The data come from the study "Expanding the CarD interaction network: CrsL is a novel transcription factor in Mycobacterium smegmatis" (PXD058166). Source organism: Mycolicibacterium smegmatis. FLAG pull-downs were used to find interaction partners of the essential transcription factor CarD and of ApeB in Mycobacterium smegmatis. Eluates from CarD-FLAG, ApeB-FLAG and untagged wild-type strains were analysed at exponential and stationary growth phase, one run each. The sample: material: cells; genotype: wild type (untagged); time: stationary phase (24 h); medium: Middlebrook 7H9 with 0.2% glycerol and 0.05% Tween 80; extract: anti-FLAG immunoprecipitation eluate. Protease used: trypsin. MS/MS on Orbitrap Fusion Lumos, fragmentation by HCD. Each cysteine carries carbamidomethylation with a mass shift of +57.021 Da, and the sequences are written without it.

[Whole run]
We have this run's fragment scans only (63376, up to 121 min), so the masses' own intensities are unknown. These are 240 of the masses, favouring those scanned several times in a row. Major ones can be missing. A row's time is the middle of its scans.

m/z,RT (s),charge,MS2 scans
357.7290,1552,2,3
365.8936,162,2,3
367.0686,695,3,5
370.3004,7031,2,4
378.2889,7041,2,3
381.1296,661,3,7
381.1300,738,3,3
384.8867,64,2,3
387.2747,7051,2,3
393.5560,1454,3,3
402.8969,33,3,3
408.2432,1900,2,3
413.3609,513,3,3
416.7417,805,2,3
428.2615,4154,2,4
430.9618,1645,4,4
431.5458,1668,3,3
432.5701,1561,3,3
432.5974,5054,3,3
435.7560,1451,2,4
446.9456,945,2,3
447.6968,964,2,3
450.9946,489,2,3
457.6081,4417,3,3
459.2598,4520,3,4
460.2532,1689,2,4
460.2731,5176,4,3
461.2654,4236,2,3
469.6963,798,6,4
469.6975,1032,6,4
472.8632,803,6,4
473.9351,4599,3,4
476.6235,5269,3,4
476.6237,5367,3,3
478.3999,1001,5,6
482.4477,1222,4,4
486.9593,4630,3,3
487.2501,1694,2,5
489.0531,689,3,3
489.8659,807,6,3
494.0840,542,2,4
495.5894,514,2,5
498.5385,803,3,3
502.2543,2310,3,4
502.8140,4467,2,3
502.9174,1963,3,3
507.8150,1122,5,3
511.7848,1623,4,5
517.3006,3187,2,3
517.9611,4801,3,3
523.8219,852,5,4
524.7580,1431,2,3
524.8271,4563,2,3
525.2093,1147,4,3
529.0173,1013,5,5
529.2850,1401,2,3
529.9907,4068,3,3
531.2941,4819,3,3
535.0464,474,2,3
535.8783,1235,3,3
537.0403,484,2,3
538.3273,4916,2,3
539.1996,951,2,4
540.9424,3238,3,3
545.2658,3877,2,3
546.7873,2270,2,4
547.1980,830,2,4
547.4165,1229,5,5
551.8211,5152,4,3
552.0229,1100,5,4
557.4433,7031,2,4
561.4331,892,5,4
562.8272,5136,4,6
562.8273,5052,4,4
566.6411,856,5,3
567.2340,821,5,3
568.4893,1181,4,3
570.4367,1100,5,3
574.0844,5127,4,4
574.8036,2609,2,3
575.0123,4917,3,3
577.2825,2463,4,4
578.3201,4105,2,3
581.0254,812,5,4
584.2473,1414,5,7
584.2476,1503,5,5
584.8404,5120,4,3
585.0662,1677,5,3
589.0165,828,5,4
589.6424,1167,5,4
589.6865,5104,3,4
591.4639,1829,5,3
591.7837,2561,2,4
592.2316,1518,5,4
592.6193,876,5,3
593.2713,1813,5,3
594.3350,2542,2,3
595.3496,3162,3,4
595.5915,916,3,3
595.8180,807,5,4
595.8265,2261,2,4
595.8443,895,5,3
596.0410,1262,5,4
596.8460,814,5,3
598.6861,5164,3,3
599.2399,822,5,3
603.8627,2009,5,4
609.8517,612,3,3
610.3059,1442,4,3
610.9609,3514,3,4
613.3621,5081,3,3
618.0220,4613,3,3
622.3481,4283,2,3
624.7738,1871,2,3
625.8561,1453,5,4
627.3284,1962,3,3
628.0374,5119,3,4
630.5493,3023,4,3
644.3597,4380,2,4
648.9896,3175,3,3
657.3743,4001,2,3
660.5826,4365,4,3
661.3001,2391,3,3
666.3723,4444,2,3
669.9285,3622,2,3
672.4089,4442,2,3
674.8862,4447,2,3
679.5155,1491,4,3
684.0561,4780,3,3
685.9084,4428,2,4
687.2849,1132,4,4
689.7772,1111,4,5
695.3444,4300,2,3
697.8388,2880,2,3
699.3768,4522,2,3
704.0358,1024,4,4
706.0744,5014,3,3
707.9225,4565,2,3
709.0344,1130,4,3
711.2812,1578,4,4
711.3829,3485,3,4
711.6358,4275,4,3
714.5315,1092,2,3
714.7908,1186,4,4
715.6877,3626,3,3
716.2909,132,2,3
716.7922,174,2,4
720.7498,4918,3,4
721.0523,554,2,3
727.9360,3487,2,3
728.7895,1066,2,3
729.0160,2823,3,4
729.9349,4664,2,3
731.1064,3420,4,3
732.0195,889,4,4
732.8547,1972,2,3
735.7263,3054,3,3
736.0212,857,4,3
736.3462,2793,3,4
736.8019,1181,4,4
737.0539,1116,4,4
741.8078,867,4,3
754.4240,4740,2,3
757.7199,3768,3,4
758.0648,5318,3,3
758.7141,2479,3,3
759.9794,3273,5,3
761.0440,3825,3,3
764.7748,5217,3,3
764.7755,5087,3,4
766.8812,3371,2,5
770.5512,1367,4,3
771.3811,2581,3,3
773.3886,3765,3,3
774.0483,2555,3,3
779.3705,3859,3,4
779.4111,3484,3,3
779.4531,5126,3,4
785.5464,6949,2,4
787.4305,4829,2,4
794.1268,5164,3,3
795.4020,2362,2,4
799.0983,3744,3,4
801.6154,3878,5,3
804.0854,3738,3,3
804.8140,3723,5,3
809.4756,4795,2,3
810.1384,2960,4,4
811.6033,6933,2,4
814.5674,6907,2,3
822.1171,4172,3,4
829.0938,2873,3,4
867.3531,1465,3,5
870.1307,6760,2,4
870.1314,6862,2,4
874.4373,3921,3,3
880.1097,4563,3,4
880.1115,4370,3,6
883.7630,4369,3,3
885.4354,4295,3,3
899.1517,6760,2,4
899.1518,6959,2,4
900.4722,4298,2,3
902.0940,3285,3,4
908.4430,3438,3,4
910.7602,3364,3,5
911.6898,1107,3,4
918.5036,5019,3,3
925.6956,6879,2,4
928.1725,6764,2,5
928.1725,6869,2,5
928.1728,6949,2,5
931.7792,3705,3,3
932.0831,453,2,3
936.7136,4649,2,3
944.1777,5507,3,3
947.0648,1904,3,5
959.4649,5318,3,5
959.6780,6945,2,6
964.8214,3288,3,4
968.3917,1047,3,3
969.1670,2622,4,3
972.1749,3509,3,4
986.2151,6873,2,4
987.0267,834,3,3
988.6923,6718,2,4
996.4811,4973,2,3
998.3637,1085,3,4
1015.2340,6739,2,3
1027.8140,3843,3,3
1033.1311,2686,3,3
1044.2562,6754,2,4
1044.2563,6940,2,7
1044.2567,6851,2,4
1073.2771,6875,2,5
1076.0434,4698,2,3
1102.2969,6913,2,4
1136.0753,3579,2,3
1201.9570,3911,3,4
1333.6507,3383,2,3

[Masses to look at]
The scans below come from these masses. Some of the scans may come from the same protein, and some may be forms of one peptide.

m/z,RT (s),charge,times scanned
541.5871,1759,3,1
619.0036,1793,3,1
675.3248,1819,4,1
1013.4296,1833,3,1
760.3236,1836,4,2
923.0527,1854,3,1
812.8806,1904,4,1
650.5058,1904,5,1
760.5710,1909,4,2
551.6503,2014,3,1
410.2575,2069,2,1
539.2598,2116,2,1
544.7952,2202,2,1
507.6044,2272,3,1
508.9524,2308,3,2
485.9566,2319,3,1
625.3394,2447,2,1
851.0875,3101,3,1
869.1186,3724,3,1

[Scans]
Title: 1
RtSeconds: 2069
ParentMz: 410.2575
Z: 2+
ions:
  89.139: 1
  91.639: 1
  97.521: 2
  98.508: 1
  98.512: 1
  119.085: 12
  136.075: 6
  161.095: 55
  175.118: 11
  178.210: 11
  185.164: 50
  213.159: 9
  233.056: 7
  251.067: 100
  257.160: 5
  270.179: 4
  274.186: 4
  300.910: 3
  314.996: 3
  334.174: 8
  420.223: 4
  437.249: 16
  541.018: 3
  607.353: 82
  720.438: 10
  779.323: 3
Assigned peaks: {"y1 +R": 175.118, "y2 +V": 274.186, "y3 +Y": 437.249, "y5 +GI": 607.353, "y6 +L": 720.438, "b2 +VL": 213.159, "b3 +G": 270.179, "y2-NH3": 257.160, "y3-NH3": 420.223, "a2": 185.164, "internal GIY": 334.174, "imm Y": 136.075}
Ranking: {"VLGIYVR": "very high"}
Protein: 3-oxosteroid 1-dehydrogenase (ksdD, A0R4S9)

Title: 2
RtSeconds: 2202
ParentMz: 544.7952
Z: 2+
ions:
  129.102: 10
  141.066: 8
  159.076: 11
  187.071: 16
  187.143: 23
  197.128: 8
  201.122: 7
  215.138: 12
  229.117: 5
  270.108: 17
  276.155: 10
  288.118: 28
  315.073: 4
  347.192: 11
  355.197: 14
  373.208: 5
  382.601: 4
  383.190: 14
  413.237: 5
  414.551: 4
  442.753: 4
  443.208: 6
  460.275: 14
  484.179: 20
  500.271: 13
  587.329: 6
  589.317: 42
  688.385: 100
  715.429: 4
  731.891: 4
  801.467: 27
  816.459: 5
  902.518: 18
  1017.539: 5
Assigned peaks: {"y2 +EK": 276.155, "y3 +A": 347.192, "y4 +L": 460.275, "y5 +E": 589.317, "y6 +V": 688.385, "y7 +L": 801.467, "y8 +T": 902.518, "y9 +D": 1017.539, "b2 +AD": 187.071, "b3 +T": 288.118, "b5 +LV": 500.271, "y1-H2O": 129.102, "y8-H2O^2": 442.753, "b3-H2O": 270.108, "b4-H2O": 383.190, "a2": 159.076, "internal TL-CO": 187.143, "internal TL-H2O": 197.128, "internal VE-CO": 201.122, "internal TL": 215.138, "internal VE": 229.117, "internal VELA": 413.237}
Ranking: {"ADTLVELAEK": "very high"}
Protein: 3-oxosteroid 1-dehydrogenase (ksdD, A0R4S9)

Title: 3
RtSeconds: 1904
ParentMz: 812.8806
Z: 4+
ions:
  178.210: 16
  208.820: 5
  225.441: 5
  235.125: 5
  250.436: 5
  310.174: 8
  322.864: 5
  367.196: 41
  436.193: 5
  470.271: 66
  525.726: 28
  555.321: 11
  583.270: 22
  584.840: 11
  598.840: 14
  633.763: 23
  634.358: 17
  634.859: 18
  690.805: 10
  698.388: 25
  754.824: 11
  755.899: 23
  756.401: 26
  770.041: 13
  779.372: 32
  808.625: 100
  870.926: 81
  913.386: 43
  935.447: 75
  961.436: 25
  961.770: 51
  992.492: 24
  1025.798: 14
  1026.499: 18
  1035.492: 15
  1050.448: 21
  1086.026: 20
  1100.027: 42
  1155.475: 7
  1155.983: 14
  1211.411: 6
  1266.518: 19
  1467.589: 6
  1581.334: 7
Assigned peaks: {"y2 +YK": 310.174, "y3 +G": 367.196, "y5 +TD": 583.270, "y8 +TND": 913.386, "y9 +H": 1050.448, "y9^2": 525.726, "y11 +SE": 1266.518, "y11^2": 633.763, "y13^2 +EL": 754.824, "y21^2": 1155.475, "b5": 555.321, "b8^2 +RID": 470.271, "b11^2 +SGL": 598.840, "b12^2 +A": 634.358, "b13^2 +Q": 698.388, "b14^2 +D": 755.899, "b16^2 +DD": 870.926, "b17^2 +E": 935.447, "b20^2 +LSE": 1100.027, "b21^3 +H": 779.372, "b26^3": 961.436, "b19-H2O^2": 1026.499, "prec-NH3^4": 808.625, "b12^2 M+1": 634.859, "b14^2 M+1": 756.401, "b26^3 M+1": 961.770, "y21^2 M+1": 1155.983}
Ranking: {"LAVRDRIDSGLAQDDDELSEHTNDTDGYK": "very high"}
Protein: Preprotein translocase, YajC subunit (yajC, A0QWJ1)

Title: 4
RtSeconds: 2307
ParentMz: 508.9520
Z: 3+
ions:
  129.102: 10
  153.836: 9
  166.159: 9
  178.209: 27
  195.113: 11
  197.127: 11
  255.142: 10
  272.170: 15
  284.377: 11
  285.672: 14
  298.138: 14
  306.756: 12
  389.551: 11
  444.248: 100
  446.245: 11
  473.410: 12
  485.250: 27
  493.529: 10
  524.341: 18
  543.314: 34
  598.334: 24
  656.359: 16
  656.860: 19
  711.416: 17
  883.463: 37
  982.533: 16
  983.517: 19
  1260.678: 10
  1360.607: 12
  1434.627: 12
Assigned peaks: {"y4": 444.248, "y5 +V": 543.314, "b4": 485.250, "b5 +I": 598.334, "b6 +I": 711.416, "b8 +GD": 883.463, "b9 +V": 982.533, "y1-H2O": 129.102, "internal VP": 197.127, "internal PAE": 298.138}
Ranking: {"YLHAIIGDVVPAEK": "high"}
Protein: 3-oxosteroid 1-dehydrogenase (ksdD, A0R4S9)

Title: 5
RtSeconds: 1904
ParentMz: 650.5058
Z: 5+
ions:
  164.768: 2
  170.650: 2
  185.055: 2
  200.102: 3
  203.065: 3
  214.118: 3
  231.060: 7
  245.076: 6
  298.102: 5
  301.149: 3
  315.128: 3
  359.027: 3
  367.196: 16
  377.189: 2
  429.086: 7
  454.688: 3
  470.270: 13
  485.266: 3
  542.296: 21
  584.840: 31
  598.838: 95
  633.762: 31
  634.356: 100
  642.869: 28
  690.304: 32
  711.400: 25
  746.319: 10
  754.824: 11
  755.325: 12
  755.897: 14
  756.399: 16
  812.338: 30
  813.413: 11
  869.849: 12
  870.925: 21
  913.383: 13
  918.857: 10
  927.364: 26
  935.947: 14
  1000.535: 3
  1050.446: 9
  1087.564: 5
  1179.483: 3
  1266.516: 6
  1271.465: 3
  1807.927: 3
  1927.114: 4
The same neutral mass as scan 3, at another charge and at about the same time. Recurring here: scan 3's b14^2, b16^2, y3, y8, y9, y11, y11^2 and y13^2.
Assigned peaks: {"y3 +GYK": 367.196, "y7": 812.338, "y8 +T": 913.383, "y9 +H": 1050.446, "y10 +E": 1179.483, "y11 +S": 1266.516, "y11^2": 633.762, "y12^2 +L": 690.304, "y13^2 +E": 754.824, "y15^2 +DD": 869.849, "y16^2 +D": 927.364, "b8^2": 470.270, "b10^2 +SG": 542.296, "b11^2 +L": 598.838, "b12^2 +A": 634.356, "b14^2 +QD": 755.897, "b15^2 +D": 813.413, "b16^2 +D": 870.925, "y16-NH3^2": 918.857, "internal DS-H2O": 185.055, "internal AQ": 200.102, "internal DS": 203.065, "internal DD": 231.060, "internal DE": 245.076, "internal AQD": 315.128, "y13^2 M+1": 755.325, "b14^2 M+1": 756.399}
Ranking: {"LAVRDRIDSGLAQDDDELSEHTNDTDGYK": "very high"}
Protein: Preprotein translocase, YajC subunit (yajC, A0QWJ1)

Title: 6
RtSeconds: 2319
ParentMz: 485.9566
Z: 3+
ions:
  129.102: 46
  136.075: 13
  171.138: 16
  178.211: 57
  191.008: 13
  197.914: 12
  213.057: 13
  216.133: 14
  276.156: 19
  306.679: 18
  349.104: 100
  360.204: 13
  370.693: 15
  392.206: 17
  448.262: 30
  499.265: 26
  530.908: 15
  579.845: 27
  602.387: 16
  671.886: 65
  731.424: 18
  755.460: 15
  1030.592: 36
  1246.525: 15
Assigned peaks: {"y6": 602.387, "y7 +E": 731.424, "y9 +WL": 1030.592, "y10^2 +K": 579.845, "y12^2 +PS": 671.886, "y12^3": 448.262, "b5^2": 306.679, "y1-H2O": 129.102, "internal PSKW": 499.265}
Ranking: {"IPSKWLESGVIVK": "very high"}
Protein: 3-oxosteroid 1-dehydrogenase (ksdD, A0R4S9)

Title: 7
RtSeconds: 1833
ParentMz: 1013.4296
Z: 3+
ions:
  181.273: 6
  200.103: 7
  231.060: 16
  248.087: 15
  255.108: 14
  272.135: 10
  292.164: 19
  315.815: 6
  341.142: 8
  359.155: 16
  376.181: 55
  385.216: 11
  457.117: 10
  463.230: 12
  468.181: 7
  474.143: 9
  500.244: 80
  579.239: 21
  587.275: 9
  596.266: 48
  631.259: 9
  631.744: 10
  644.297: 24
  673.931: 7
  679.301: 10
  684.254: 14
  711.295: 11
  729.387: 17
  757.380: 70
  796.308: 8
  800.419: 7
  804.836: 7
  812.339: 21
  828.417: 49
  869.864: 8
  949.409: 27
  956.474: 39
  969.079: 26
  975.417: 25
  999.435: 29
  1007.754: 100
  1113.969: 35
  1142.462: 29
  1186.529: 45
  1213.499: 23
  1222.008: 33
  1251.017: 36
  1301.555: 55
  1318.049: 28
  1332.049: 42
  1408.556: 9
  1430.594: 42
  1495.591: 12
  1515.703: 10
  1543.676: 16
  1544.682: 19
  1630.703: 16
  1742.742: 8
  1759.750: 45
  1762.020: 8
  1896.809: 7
Assigned peaks: {"y2 +ND": 248.087, "y3 +K": 376.181, "y5 +GY": 596.266, "y6 +D": 711.295, "y7 +T": 812.339, "y10 +TND": 1142.462, "y12 +EH": 1408.556, "y13 +S": 1495.591, "y14^2 +L": 804.836, "b2 +DR": 272.135, "b3 +I": 385.216, "b4 +D": 500.244, "b5 +S": 587.275, "b6 +G": 644.297, "b7 +L": 757.380, "b8 +A": 828.417, "b9 +Q": 956.474, "b11 +DD": 1186.529, "b12 +D": 1301.555, "b13 +E": 1430.594, "b14 +L": 1543.676, "b15 +S": 1630.703, "b16 +E": 1759.750, "b17 +H": 1896.809, "b18^2 +T": 999.435, "b20^2 +ND": 1113.969, "b22^2 +TD": 1222.008, "b24^2 +GY": 1332.049, "y2-NH3": 231.060, "y3-NH3": 359.155, "y5-NH3": 579.239, "y11-H2O^2": 631.259, "y11-NH3^2": 631.744, "b2-NH3": 255.108, "b16-NH3": 1742.742, "b22-NH3^2": 1213.499, "a7": 729.387, "a8": 800.419, "prec-NH3^3": 1007.754, "internal AQ": 200.103, "internal YK": 292.164, "internal GYKN": 463.230, "internal HTND": 468.181, "internal QDDD": 474.143, "b14 M+1": 1544.682}
Ranking: {"DRIDSGLAQDDDELSEHTNDTDGYKND": "very high"}
Protein: Preprotein translocase, YajC subunit (yajC, A0QWJ1)

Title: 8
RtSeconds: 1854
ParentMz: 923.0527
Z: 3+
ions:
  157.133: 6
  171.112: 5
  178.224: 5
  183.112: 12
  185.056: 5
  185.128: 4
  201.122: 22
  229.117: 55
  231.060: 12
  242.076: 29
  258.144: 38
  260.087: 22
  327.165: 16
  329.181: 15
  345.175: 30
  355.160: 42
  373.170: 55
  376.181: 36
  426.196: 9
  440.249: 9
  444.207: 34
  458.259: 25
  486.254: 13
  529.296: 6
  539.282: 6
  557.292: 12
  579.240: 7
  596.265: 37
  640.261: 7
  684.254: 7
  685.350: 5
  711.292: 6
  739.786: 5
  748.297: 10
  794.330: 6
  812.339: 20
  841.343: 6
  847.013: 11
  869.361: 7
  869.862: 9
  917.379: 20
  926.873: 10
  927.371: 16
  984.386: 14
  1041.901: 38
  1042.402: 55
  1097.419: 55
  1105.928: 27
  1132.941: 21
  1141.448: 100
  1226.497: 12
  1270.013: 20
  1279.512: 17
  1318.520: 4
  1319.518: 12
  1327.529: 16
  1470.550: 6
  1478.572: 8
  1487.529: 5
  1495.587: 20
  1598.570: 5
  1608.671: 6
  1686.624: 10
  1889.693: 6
Against scan 7, the neutral mass is about 271.13 Da lighter. Shared peaks include that scan's y3, y5, y6, y7 and y13. Moved by the same mass: scan 7's b4 to 229.117 (b2 here), b6 to 373.170 (b4 here), b7 to 486.254 (b5 here), b8 to 557.292 (b6 here), b9 to 685.350 (b7 here).
Assigned peaks: {"y3 +KND": 376.181, "y5 +GY": 596.265, "y6 +D": 711.292, "y7 +T": 812.339, "y8 +D": 927.371, "y11 +HTN": 1279.512, "y11^2": 640.261, "y13 +SE": 1495.587, "y13^2": 748.297, "y14 +L": 1608.671, "y15^2 +E": 869.361, "y16^2 +D": 926.873, "y17^2 +D": 984.386, "y18^2 +D": 1041.901, "y19^2 +Q": 1105.928, "y20^2 +A": 1141.448, "y22^2 +GL": 1226.497, "y23^2 +S": 1270.013, "y23^3": 847.013, "y24^2 +D": 1327.529, "b2 +ID": 229.117, "b4 +SG": 373.170, "b5 +L": 486.254, "b6 +A": 557.292, "b7 +Q": 685.350, "y2-NH3": 231.060, "y5-NH3": 579.240, "y7-H2O": 794.330, "y13-NH3": 1478.572, "y13-NH3^2": 739.786, "y19-NH3^2": 1097.419, "y20-NH3^2": 1132.941, "y24-H2O^2": 1318.520, "b4-H2O": 355.160, "b6-H2O": 539.282, "a2": 201.122, "a4": 345.175, "a5": 458.259, "a6": 529.296, "prec-NH3^3": 917.379, "internal LA-CO": 157.133, "internal GL": 171.112, "internal LA": 185.128, "internal DSG-H2O": 242.076, "internal SGL": 258.144, "internal DSG": 260.087, "internal SGLA": 329.181, "y15^2 M+1": 869.862, "y18^2 M+1": 1042.402}
Ranking: {"IDSGLAQDDDELSEHTNDTDGYKND": "very high"}
Protein: Preprotein translocase, YajC subunit (yajC, A0QWJ1)

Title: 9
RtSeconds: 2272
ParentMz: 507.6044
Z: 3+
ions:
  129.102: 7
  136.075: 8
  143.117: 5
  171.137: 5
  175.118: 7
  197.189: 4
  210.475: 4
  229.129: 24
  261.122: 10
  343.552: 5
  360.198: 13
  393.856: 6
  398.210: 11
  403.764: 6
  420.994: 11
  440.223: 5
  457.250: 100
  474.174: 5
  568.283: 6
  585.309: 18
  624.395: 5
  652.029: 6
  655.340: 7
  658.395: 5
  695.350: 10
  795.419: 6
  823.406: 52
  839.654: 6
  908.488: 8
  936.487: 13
Assigned peaks: {"y1 +R": 175.118, "y3 +GQ": 360.198, "y4 +P": 457.250, "y4^2": 229.129, "y5 +Q": 585.309, "b5": 695.350, "b7 +AG": 823.406, "b8 +L": 936.487, "y4-NH3": 440.223, "y5-NH3": 568.283, "imm Y": 136.075}
Ranking: {"DRYIFAGLQPGQR": "very high"}
Protein: 3-oxosteroid 1-dehydrogenase (ksdD, A0R4S9)

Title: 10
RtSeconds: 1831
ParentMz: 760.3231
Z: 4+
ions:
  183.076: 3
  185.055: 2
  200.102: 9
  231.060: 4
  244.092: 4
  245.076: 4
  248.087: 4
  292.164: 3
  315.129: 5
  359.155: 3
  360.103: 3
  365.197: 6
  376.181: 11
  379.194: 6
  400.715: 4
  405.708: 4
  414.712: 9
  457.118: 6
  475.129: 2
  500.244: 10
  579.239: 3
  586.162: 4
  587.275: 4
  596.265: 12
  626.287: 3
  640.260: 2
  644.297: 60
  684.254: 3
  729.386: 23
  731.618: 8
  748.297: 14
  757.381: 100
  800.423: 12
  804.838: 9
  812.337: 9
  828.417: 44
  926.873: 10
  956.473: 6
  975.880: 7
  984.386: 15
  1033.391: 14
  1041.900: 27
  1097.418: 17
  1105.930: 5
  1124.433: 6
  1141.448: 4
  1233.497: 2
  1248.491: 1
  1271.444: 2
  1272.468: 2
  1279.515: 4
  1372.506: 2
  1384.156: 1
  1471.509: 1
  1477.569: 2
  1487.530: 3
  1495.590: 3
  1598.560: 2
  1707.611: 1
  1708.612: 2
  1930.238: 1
The same neutral mass as scan 7, in a different charge state and at about the same time. The peaks in common include that scan's b8, b9, y2, y3, y5, y7, y13 and y14^2.
Assigned peaks: {"y2 +ND": 248.087, "y3 +K": 376.181, "y5 +GY": 596.265, "y7 +TD": 812.337, "y11": 1279.515, "y11^2": 640.260, "y13 +SE": 1495.590, "y13^2": 748.297, "y14^2 +L": 804.838, "y16^2 +DE": 926.873, "y17^2 +D": 984.386, "y18^2 +D": 1041.900, "y19^2 +Q": 1105.930, "y20^2 +A": 1141.448, "b4": 500.244, "b5 +S": 587.275, "b6 +G": 644.297, "b7 +L": 757.381, "b7^2": 379.194, "b8 +A": 828.417, "b8^2": 414.712, "b9 +Q": 956.473, "y2-NH3": 231.060, "y3-NH3": 359.155, "y5-NH3": 579.239, "y13-H2O": 1477.569, "y17-NH3^2": 975.880, "y18-NH3^2": 1033.391, "y19-NH3^2": 1097.418, "b6-H2O": 626.287, "b8-H2O^2": 405.708, "a7": 729.386, "a8": 800.423, "internal AQ": 200.102, "internal QD": 244.092, "internal DE": 245.076, "internal YK": 292.164, "internal AQD": 315.129, "internal DDE": 360.103, "internal DDDE": 475.129}
Ranking: {"DRIDSGLAQDDDELSEHTNDTDGYKND": "very high"}
Protein: Preprotein translocase, YajC subunit (yajC, A0QWJ1)

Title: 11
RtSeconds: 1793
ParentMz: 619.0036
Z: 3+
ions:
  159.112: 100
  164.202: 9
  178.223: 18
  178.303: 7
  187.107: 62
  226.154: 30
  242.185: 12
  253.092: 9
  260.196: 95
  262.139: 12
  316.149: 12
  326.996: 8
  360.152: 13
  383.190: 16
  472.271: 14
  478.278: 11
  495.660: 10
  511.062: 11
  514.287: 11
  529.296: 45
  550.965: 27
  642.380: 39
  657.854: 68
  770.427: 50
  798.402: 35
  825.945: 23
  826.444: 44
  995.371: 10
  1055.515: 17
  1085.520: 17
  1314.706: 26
Assigned peaks: {"y2 +LK": 260.196, "y4 +PD": 472.271, "y5 +G": 529.296, "y6 +L": 642.380, "y9^2 +ANK": 478.278, "y12 +PFD": 1314.706, "y12^2": 657.854, "y14^2 +PK": 770.427, "b2 +SV": 187.107, "b3 +E": 316.149, "b10": 1085.520, "b15^2": 798.402, "y2-H2O": 242.185, "y15-H2O^2": 825.945, "a2": 159.112, "internal PK": 226.154, "internal PFD": 360.152, "internal LGPD": 383.190, "y15-H2O^2 M+1": 826.444}
Ranking: {"SVEPKPFDANKLGPDLK": "very high"}
Protein: 3-oxosteroid 1-dehydrogenase (ksdD, A0R4S9)

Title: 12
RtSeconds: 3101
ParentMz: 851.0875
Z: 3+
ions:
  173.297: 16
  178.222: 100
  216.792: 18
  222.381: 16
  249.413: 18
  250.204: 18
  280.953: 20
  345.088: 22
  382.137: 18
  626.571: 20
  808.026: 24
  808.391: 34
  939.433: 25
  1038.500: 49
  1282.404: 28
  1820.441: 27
Assigned peaks: {"y6": 808.391, "y7 +M": 939.433, "y8 +V": 1038.500}
Ranking: {"GLEPPYGKVPMNMVVMQQDYVR": "low"}
Protein: 3-oxosteroid 1-dehydrogenase (ksdD, A0R4S9), if the peptide is right

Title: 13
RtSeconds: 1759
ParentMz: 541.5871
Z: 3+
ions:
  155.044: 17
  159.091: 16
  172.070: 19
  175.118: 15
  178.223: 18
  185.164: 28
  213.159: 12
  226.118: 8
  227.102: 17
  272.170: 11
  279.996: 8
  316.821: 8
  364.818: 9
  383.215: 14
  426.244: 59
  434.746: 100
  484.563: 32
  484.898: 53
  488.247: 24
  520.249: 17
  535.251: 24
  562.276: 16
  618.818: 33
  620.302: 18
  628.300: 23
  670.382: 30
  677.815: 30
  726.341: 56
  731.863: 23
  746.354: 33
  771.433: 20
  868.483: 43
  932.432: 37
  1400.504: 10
Assigned peaks: {"y1 +R": 175.118, "y3 +AH": 383.215, "y6 +SFE": 746.354, "y7 +W": 932.432, "y8^2 +H": 535.251, "y10^2 +GI": 620.302, "y11^2 +D": 677.815, "y12^2 +P": 726.341, "y12^3": 484.563, "b2 +GN": 172.070, "b2-NH3": 155.044, "internal PDGIH": 520.249, "imm W": 159.091, "y12^3 M+1": 484.898}
Ranking: {"GNPDGIHWSFEAHR": "very high"}
Protein: Diglucosylglycerate octanoyltransferase (octT, A0R109)

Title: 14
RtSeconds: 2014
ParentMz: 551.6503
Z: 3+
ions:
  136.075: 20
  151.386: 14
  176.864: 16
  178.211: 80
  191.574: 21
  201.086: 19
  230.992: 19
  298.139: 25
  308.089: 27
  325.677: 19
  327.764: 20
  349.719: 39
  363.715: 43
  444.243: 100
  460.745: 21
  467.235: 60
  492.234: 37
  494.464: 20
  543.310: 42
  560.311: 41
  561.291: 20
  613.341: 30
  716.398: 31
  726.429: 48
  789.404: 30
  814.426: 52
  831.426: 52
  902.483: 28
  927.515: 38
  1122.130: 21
Relative to scan 4, this peptide measures about 128.09 Da heavier. The peaks in common include scan 4's y4 and y5. Moved by the same mass: scan 4's b4 to 613.341 (b5 here), b5 to 726.429 (b6 here).
Assigned peaks: {"y4": 444.243, "y5 +V": 543.310, "y8 +GDV": 814.426, "y9 +I": 927.515, "b5": 613.341, "b6 +I": 726.429, "b6^2": 363.715, "internal PAE": 298.139, "imm Y": 136.075}
Ranking: {"KYLHAIIGDVVPAEK": "high"}
Protein: 3-oxosteroid 1-dehydrogenase (ksdD, A0R4S9)

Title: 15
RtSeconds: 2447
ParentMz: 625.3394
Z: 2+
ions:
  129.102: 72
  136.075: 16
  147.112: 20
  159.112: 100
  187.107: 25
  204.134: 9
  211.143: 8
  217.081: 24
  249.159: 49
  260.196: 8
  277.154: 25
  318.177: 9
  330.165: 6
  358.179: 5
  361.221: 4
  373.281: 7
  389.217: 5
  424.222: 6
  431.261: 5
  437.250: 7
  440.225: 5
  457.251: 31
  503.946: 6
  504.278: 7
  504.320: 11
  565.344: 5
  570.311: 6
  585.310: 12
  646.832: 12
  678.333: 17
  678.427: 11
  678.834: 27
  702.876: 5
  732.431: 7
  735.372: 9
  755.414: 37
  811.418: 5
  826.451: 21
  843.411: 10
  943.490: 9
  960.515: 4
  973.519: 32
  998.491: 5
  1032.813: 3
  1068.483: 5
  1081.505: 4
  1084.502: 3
Relative to scan 9, this peptide measures about 271.13 Da lighter. Shared peaks include scan 9's y4 and y5. Moved by the same mass: scan 9's b5 to 424.222 (b3 here).
Assigned peaks: {"y4": 457.251, "y5 +Q": 585.310, "y7 +GL": 755.414, "y8 +A": 826.451, "y9 +F": 973.519, "b2 +YI": 277.154, "b3 +F": 424.222, "y4-NH3": 440.225, "a2": 249.159, "internal IFAG": 389.217, "imm Y": 136.075}
Ranking: {"YIFAGLQPGQR": "very high"}
Protein: 3-oxosteroid 1-dehydrogenase (ksdD, A0R4S9)

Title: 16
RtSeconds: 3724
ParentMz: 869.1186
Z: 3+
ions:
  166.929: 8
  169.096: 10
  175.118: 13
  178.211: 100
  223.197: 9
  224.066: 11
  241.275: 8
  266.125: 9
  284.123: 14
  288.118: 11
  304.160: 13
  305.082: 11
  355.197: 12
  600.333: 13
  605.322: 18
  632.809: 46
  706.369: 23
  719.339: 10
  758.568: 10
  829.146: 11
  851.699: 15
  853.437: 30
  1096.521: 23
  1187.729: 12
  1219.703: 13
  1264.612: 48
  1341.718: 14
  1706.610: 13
Assigned peaks: {"y1 +R": 175.118, "y2 +E": 304.160, "y5 +STI": 605.322, "y6 +T": 706.369, "y7 +F": 853.437, "y9 +DQ": 1096.521, "y11 +PA": 1264.612, "y11^2": 632.809, "b3 +ADT": 288.118, "b13": 1341.718, "internal PA": 169.096, "internal PAD": 284.123}
Ranking: {"ADTLVELAEKTGLPADQFTSTIER": "high"}
Protein: 3-oxosteroid 1-dehydrogenase (ksdD, A0R4S9)

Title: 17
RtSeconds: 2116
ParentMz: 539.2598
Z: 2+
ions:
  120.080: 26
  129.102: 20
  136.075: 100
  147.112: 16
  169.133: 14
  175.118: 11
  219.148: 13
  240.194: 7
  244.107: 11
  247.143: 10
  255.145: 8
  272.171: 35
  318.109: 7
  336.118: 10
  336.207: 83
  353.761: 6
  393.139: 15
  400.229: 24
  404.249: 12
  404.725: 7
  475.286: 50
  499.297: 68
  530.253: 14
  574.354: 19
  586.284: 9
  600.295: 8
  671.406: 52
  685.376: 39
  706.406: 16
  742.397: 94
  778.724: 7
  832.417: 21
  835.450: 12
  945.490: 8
Assigned peaks: {"y1 +R": 175.118, "y2 +P": 272.171, "y3 +Q": 400.229, "y4 +V": 499.297, "y5 +W": 685.376, "y6 +G": 742.397, "b3 +DGY": 336.118, "b4 +G": 393.139, "y2-NH3": 255.145, "b3-H2O": 318.109, "prec-H2O^2": 530.253, "internal GW": 244.107, "imm Y": 136.075}
Ranking: {"DGYGWVQPR": "very high"}
Protein: Diglucosylglycerate octanoyltransferase (octT, A0R109)

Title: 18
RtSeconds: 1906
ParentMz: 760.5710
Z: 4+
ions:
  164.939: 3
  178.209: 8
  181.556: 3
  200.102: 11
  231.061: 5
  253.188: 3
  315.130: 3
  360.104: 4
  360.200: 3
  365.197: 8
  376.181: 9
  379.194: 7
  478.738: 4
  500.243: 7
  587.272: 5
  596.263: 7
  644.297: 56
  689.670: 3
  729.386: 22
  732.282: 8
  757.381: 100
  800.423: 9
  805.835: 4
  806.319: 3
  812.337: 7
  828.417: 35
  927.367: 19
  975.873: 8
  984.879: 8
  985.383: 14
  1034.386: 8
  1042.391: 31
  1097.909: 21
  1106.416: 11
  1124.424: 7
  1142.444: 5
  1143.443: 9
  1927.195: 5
Relative to scan 7, this peptide measures about 0.99 Da heavier. The peaks in common include scan 7's b4, b5, b6, b7, b8, y3, y5 and y7. Shifted by that mass: that scan's y10 to 1143.443.
Assigned peaks: {"y3 +KND": 376.181, "y5 +GY": 596.263, "y7 +TD": 812.337, "y8 +D": 927.367, "y9 +N(deam)": 1042.391, "y10 +T": 1143.443, "y17^2": 984.879, "y19^2 +QD": 1106.416, "b4": 500.243, "b5 +S": 587.272, "b6 +G": 644.297, "b7 +L": 757.381, "b7^2": 379.194, "b8 +A": 828.417, "b9^2 +Q": 478.738, "y2-NH3": 231.061, "y17-H2O^2": 975.873, "y19-NH3^2": 1097.909, "a7": 729.386, "a8": 800.423, "internal AQ": 200.102, "internal AQD": 315.130, "internal DDE": 360.104, "y17^2 M+1": 985.383}
Ranking: {"DRIDSGLAQDDDELSEHTN(deam)DTDGYKND": "high"}
Protein: Preprotein translocase, YajC subunit (yajC, A0QWJ1)

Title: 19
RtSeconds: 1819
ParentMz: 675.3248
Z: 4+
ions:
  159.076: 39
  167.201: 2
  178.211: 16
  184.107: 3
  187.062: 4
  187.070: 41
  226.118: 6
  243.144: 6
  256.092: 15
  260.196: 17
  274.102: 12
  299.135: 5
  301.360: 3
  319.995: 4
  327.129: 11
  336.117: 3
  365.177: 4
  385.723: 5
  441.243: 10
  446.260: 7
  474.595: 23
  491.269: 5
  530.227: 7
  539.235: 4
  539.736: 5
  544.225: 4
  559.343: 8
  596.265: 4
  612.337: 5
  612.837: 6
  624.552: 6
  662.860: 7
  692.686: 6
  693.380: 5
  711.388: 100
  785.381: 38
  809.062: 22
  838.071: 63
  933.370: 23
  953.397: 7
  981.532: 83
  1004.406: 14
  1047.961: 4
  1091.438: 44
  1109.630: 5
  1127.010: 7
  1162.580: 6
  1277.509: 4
Assigned peaks: {"y2 +IK": 260.196, "y4 +GE": 446.260, "y5 +L": 559.343, "y7^2 +PN": 385.723, "y9 +PN": 981.532, "y9^2": 491.269, "y10 +K": 1109.630, "y11^2 +N": 612.337, "y12^2 +T": 662.860, "y13^2 +P": 711.388, "y13^3": 474.595, "y18^3": 692.686, "y20^3 +YD": 785.381, "y21^3 +A": 809.062, "y22^3 +S": 838.071, "b2 +GE": 187.070, "b3 +S": 274.102, "b11": 1277.509, "b20^2": 1127.010, "b3-H2O": 256.092, "b4-H2O": 327.129, "b9-H2O^2": 544.225, "a2": 159.076, "internal NK": 243.144, "internal YGD": 336.117, "internal PTNK": 441.243, "y11^2 M+1": 612.837}
Ranking: {"GESAYDRYYGDPTNKPNPNLGEIK": "very high"}
Protein: 3-oxosteroid 1-dehydrogenase (ksdD, A0R4S9)

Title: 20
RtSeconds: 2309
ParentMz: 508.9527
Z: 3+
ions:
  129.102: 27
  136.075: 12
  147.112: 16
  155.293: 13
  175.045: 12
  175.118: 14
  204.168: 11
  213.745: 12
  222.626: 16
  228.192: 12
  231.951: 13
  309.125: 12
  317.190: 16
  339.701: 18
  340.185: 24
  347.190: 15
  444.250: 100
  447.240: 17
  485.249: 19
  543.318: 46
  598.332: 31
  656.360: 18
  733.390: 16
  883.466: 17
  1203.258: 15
Same precursor as scan 4 and at about the same time. Shared peaks include that scan's b4, b5, b8, y4 and y5.
Assigned peaks: {"y1 +K": 147.112, "y3 +AE": 347.190, "y4 +P": 444.250, "y4^2": 222.626, "y5 +V": 543.318, "b4": 485.249, "b5 +I": 598.332, "b8 +IGD": 883.466, "y1-H2O": 129.102, "imm Y": 136.075}
Ranking: {"YLHAIIGDVVPAEK": "very high"}
Protein: 3-oxosteroid 1-dehydrogenase (ksdD, A0R4S9)

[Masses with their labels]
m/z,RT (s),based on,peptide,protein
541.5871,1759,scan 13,GNPDGIHWSFEAHR,octT
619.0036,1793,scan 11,SVEPKPFDANKLGPDLK,ksdD
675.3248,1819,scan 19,GESAYDRYYGDPTNKPNPNLGEIK,ksdD
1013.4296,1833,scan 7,DRIDSGLAQDDDELSEHTNDTDGYKND,yajC
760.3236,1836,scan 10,DRIDSGLAQDDDELSEHTNDTDGYKND,yajC
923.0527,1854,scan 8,IDSGLAQDDDELSEHTNDTDGYKND,yajC
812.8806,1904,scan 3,LAVRDRIDSGLAQDDDELSEHTNDTDGYK,yajC
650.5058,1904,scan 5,LAVRDRIDSGLAQDDDELSEHTNDTDGYK,yajC
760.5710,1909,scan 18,DRIDSGLAQDDDELSEHTN(deam)DTDGYKND,yajC
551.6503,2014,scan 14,KYLHAIIGDVVPAEK,ksdD
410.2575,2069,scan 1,VLGIYVR,ksdD
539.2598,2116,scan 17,DGYGWVQPR,octT
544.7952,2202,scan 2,ADTLVELAEK,ksdD
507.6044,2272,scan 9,DRYIFAGLQPGQR,ksdD
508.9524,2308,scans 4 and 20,YLHAIIGDVVPAEK,ksdD
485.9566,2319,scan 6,IPSKWLESGVIVK,ksdD
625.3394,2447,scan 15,YIFAGLQPGQR,ksdD
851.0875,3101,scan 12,GLEPPYGKVPMNMVVMQQDYVR (uncertain),"ksdD, if the peptide is right"
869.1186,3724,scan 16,ADTLVELAEKTGLPADQFTSTIER,ksdD

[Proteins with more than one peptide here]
- Scans 1, 2, 4, 6, 9, 11, 14, 15, 16, 19 and 20: 10 peptides of 3-oxosteroid 1-dehydrogenase (ksdD, A0R4S9). These scans cover residues 76-90, 135-151, 242-248, 396-445 and 461-484 of its 569 residues. Scan 12 may belong here too.
- Scans 3, 5, 7, 8, 10 and 18: 3 peptides of Preprotein translocase, YajC subunit (yajC, A0QWJ1). These scans cover residues 77-107 of its 107 residues.
- Scans 13 and 17: 2 peptides of Diglucosylglycerate octanoyltransferase (octT, A0R109). These scans cover residues 121-129 and 217-230 of its 252 residues.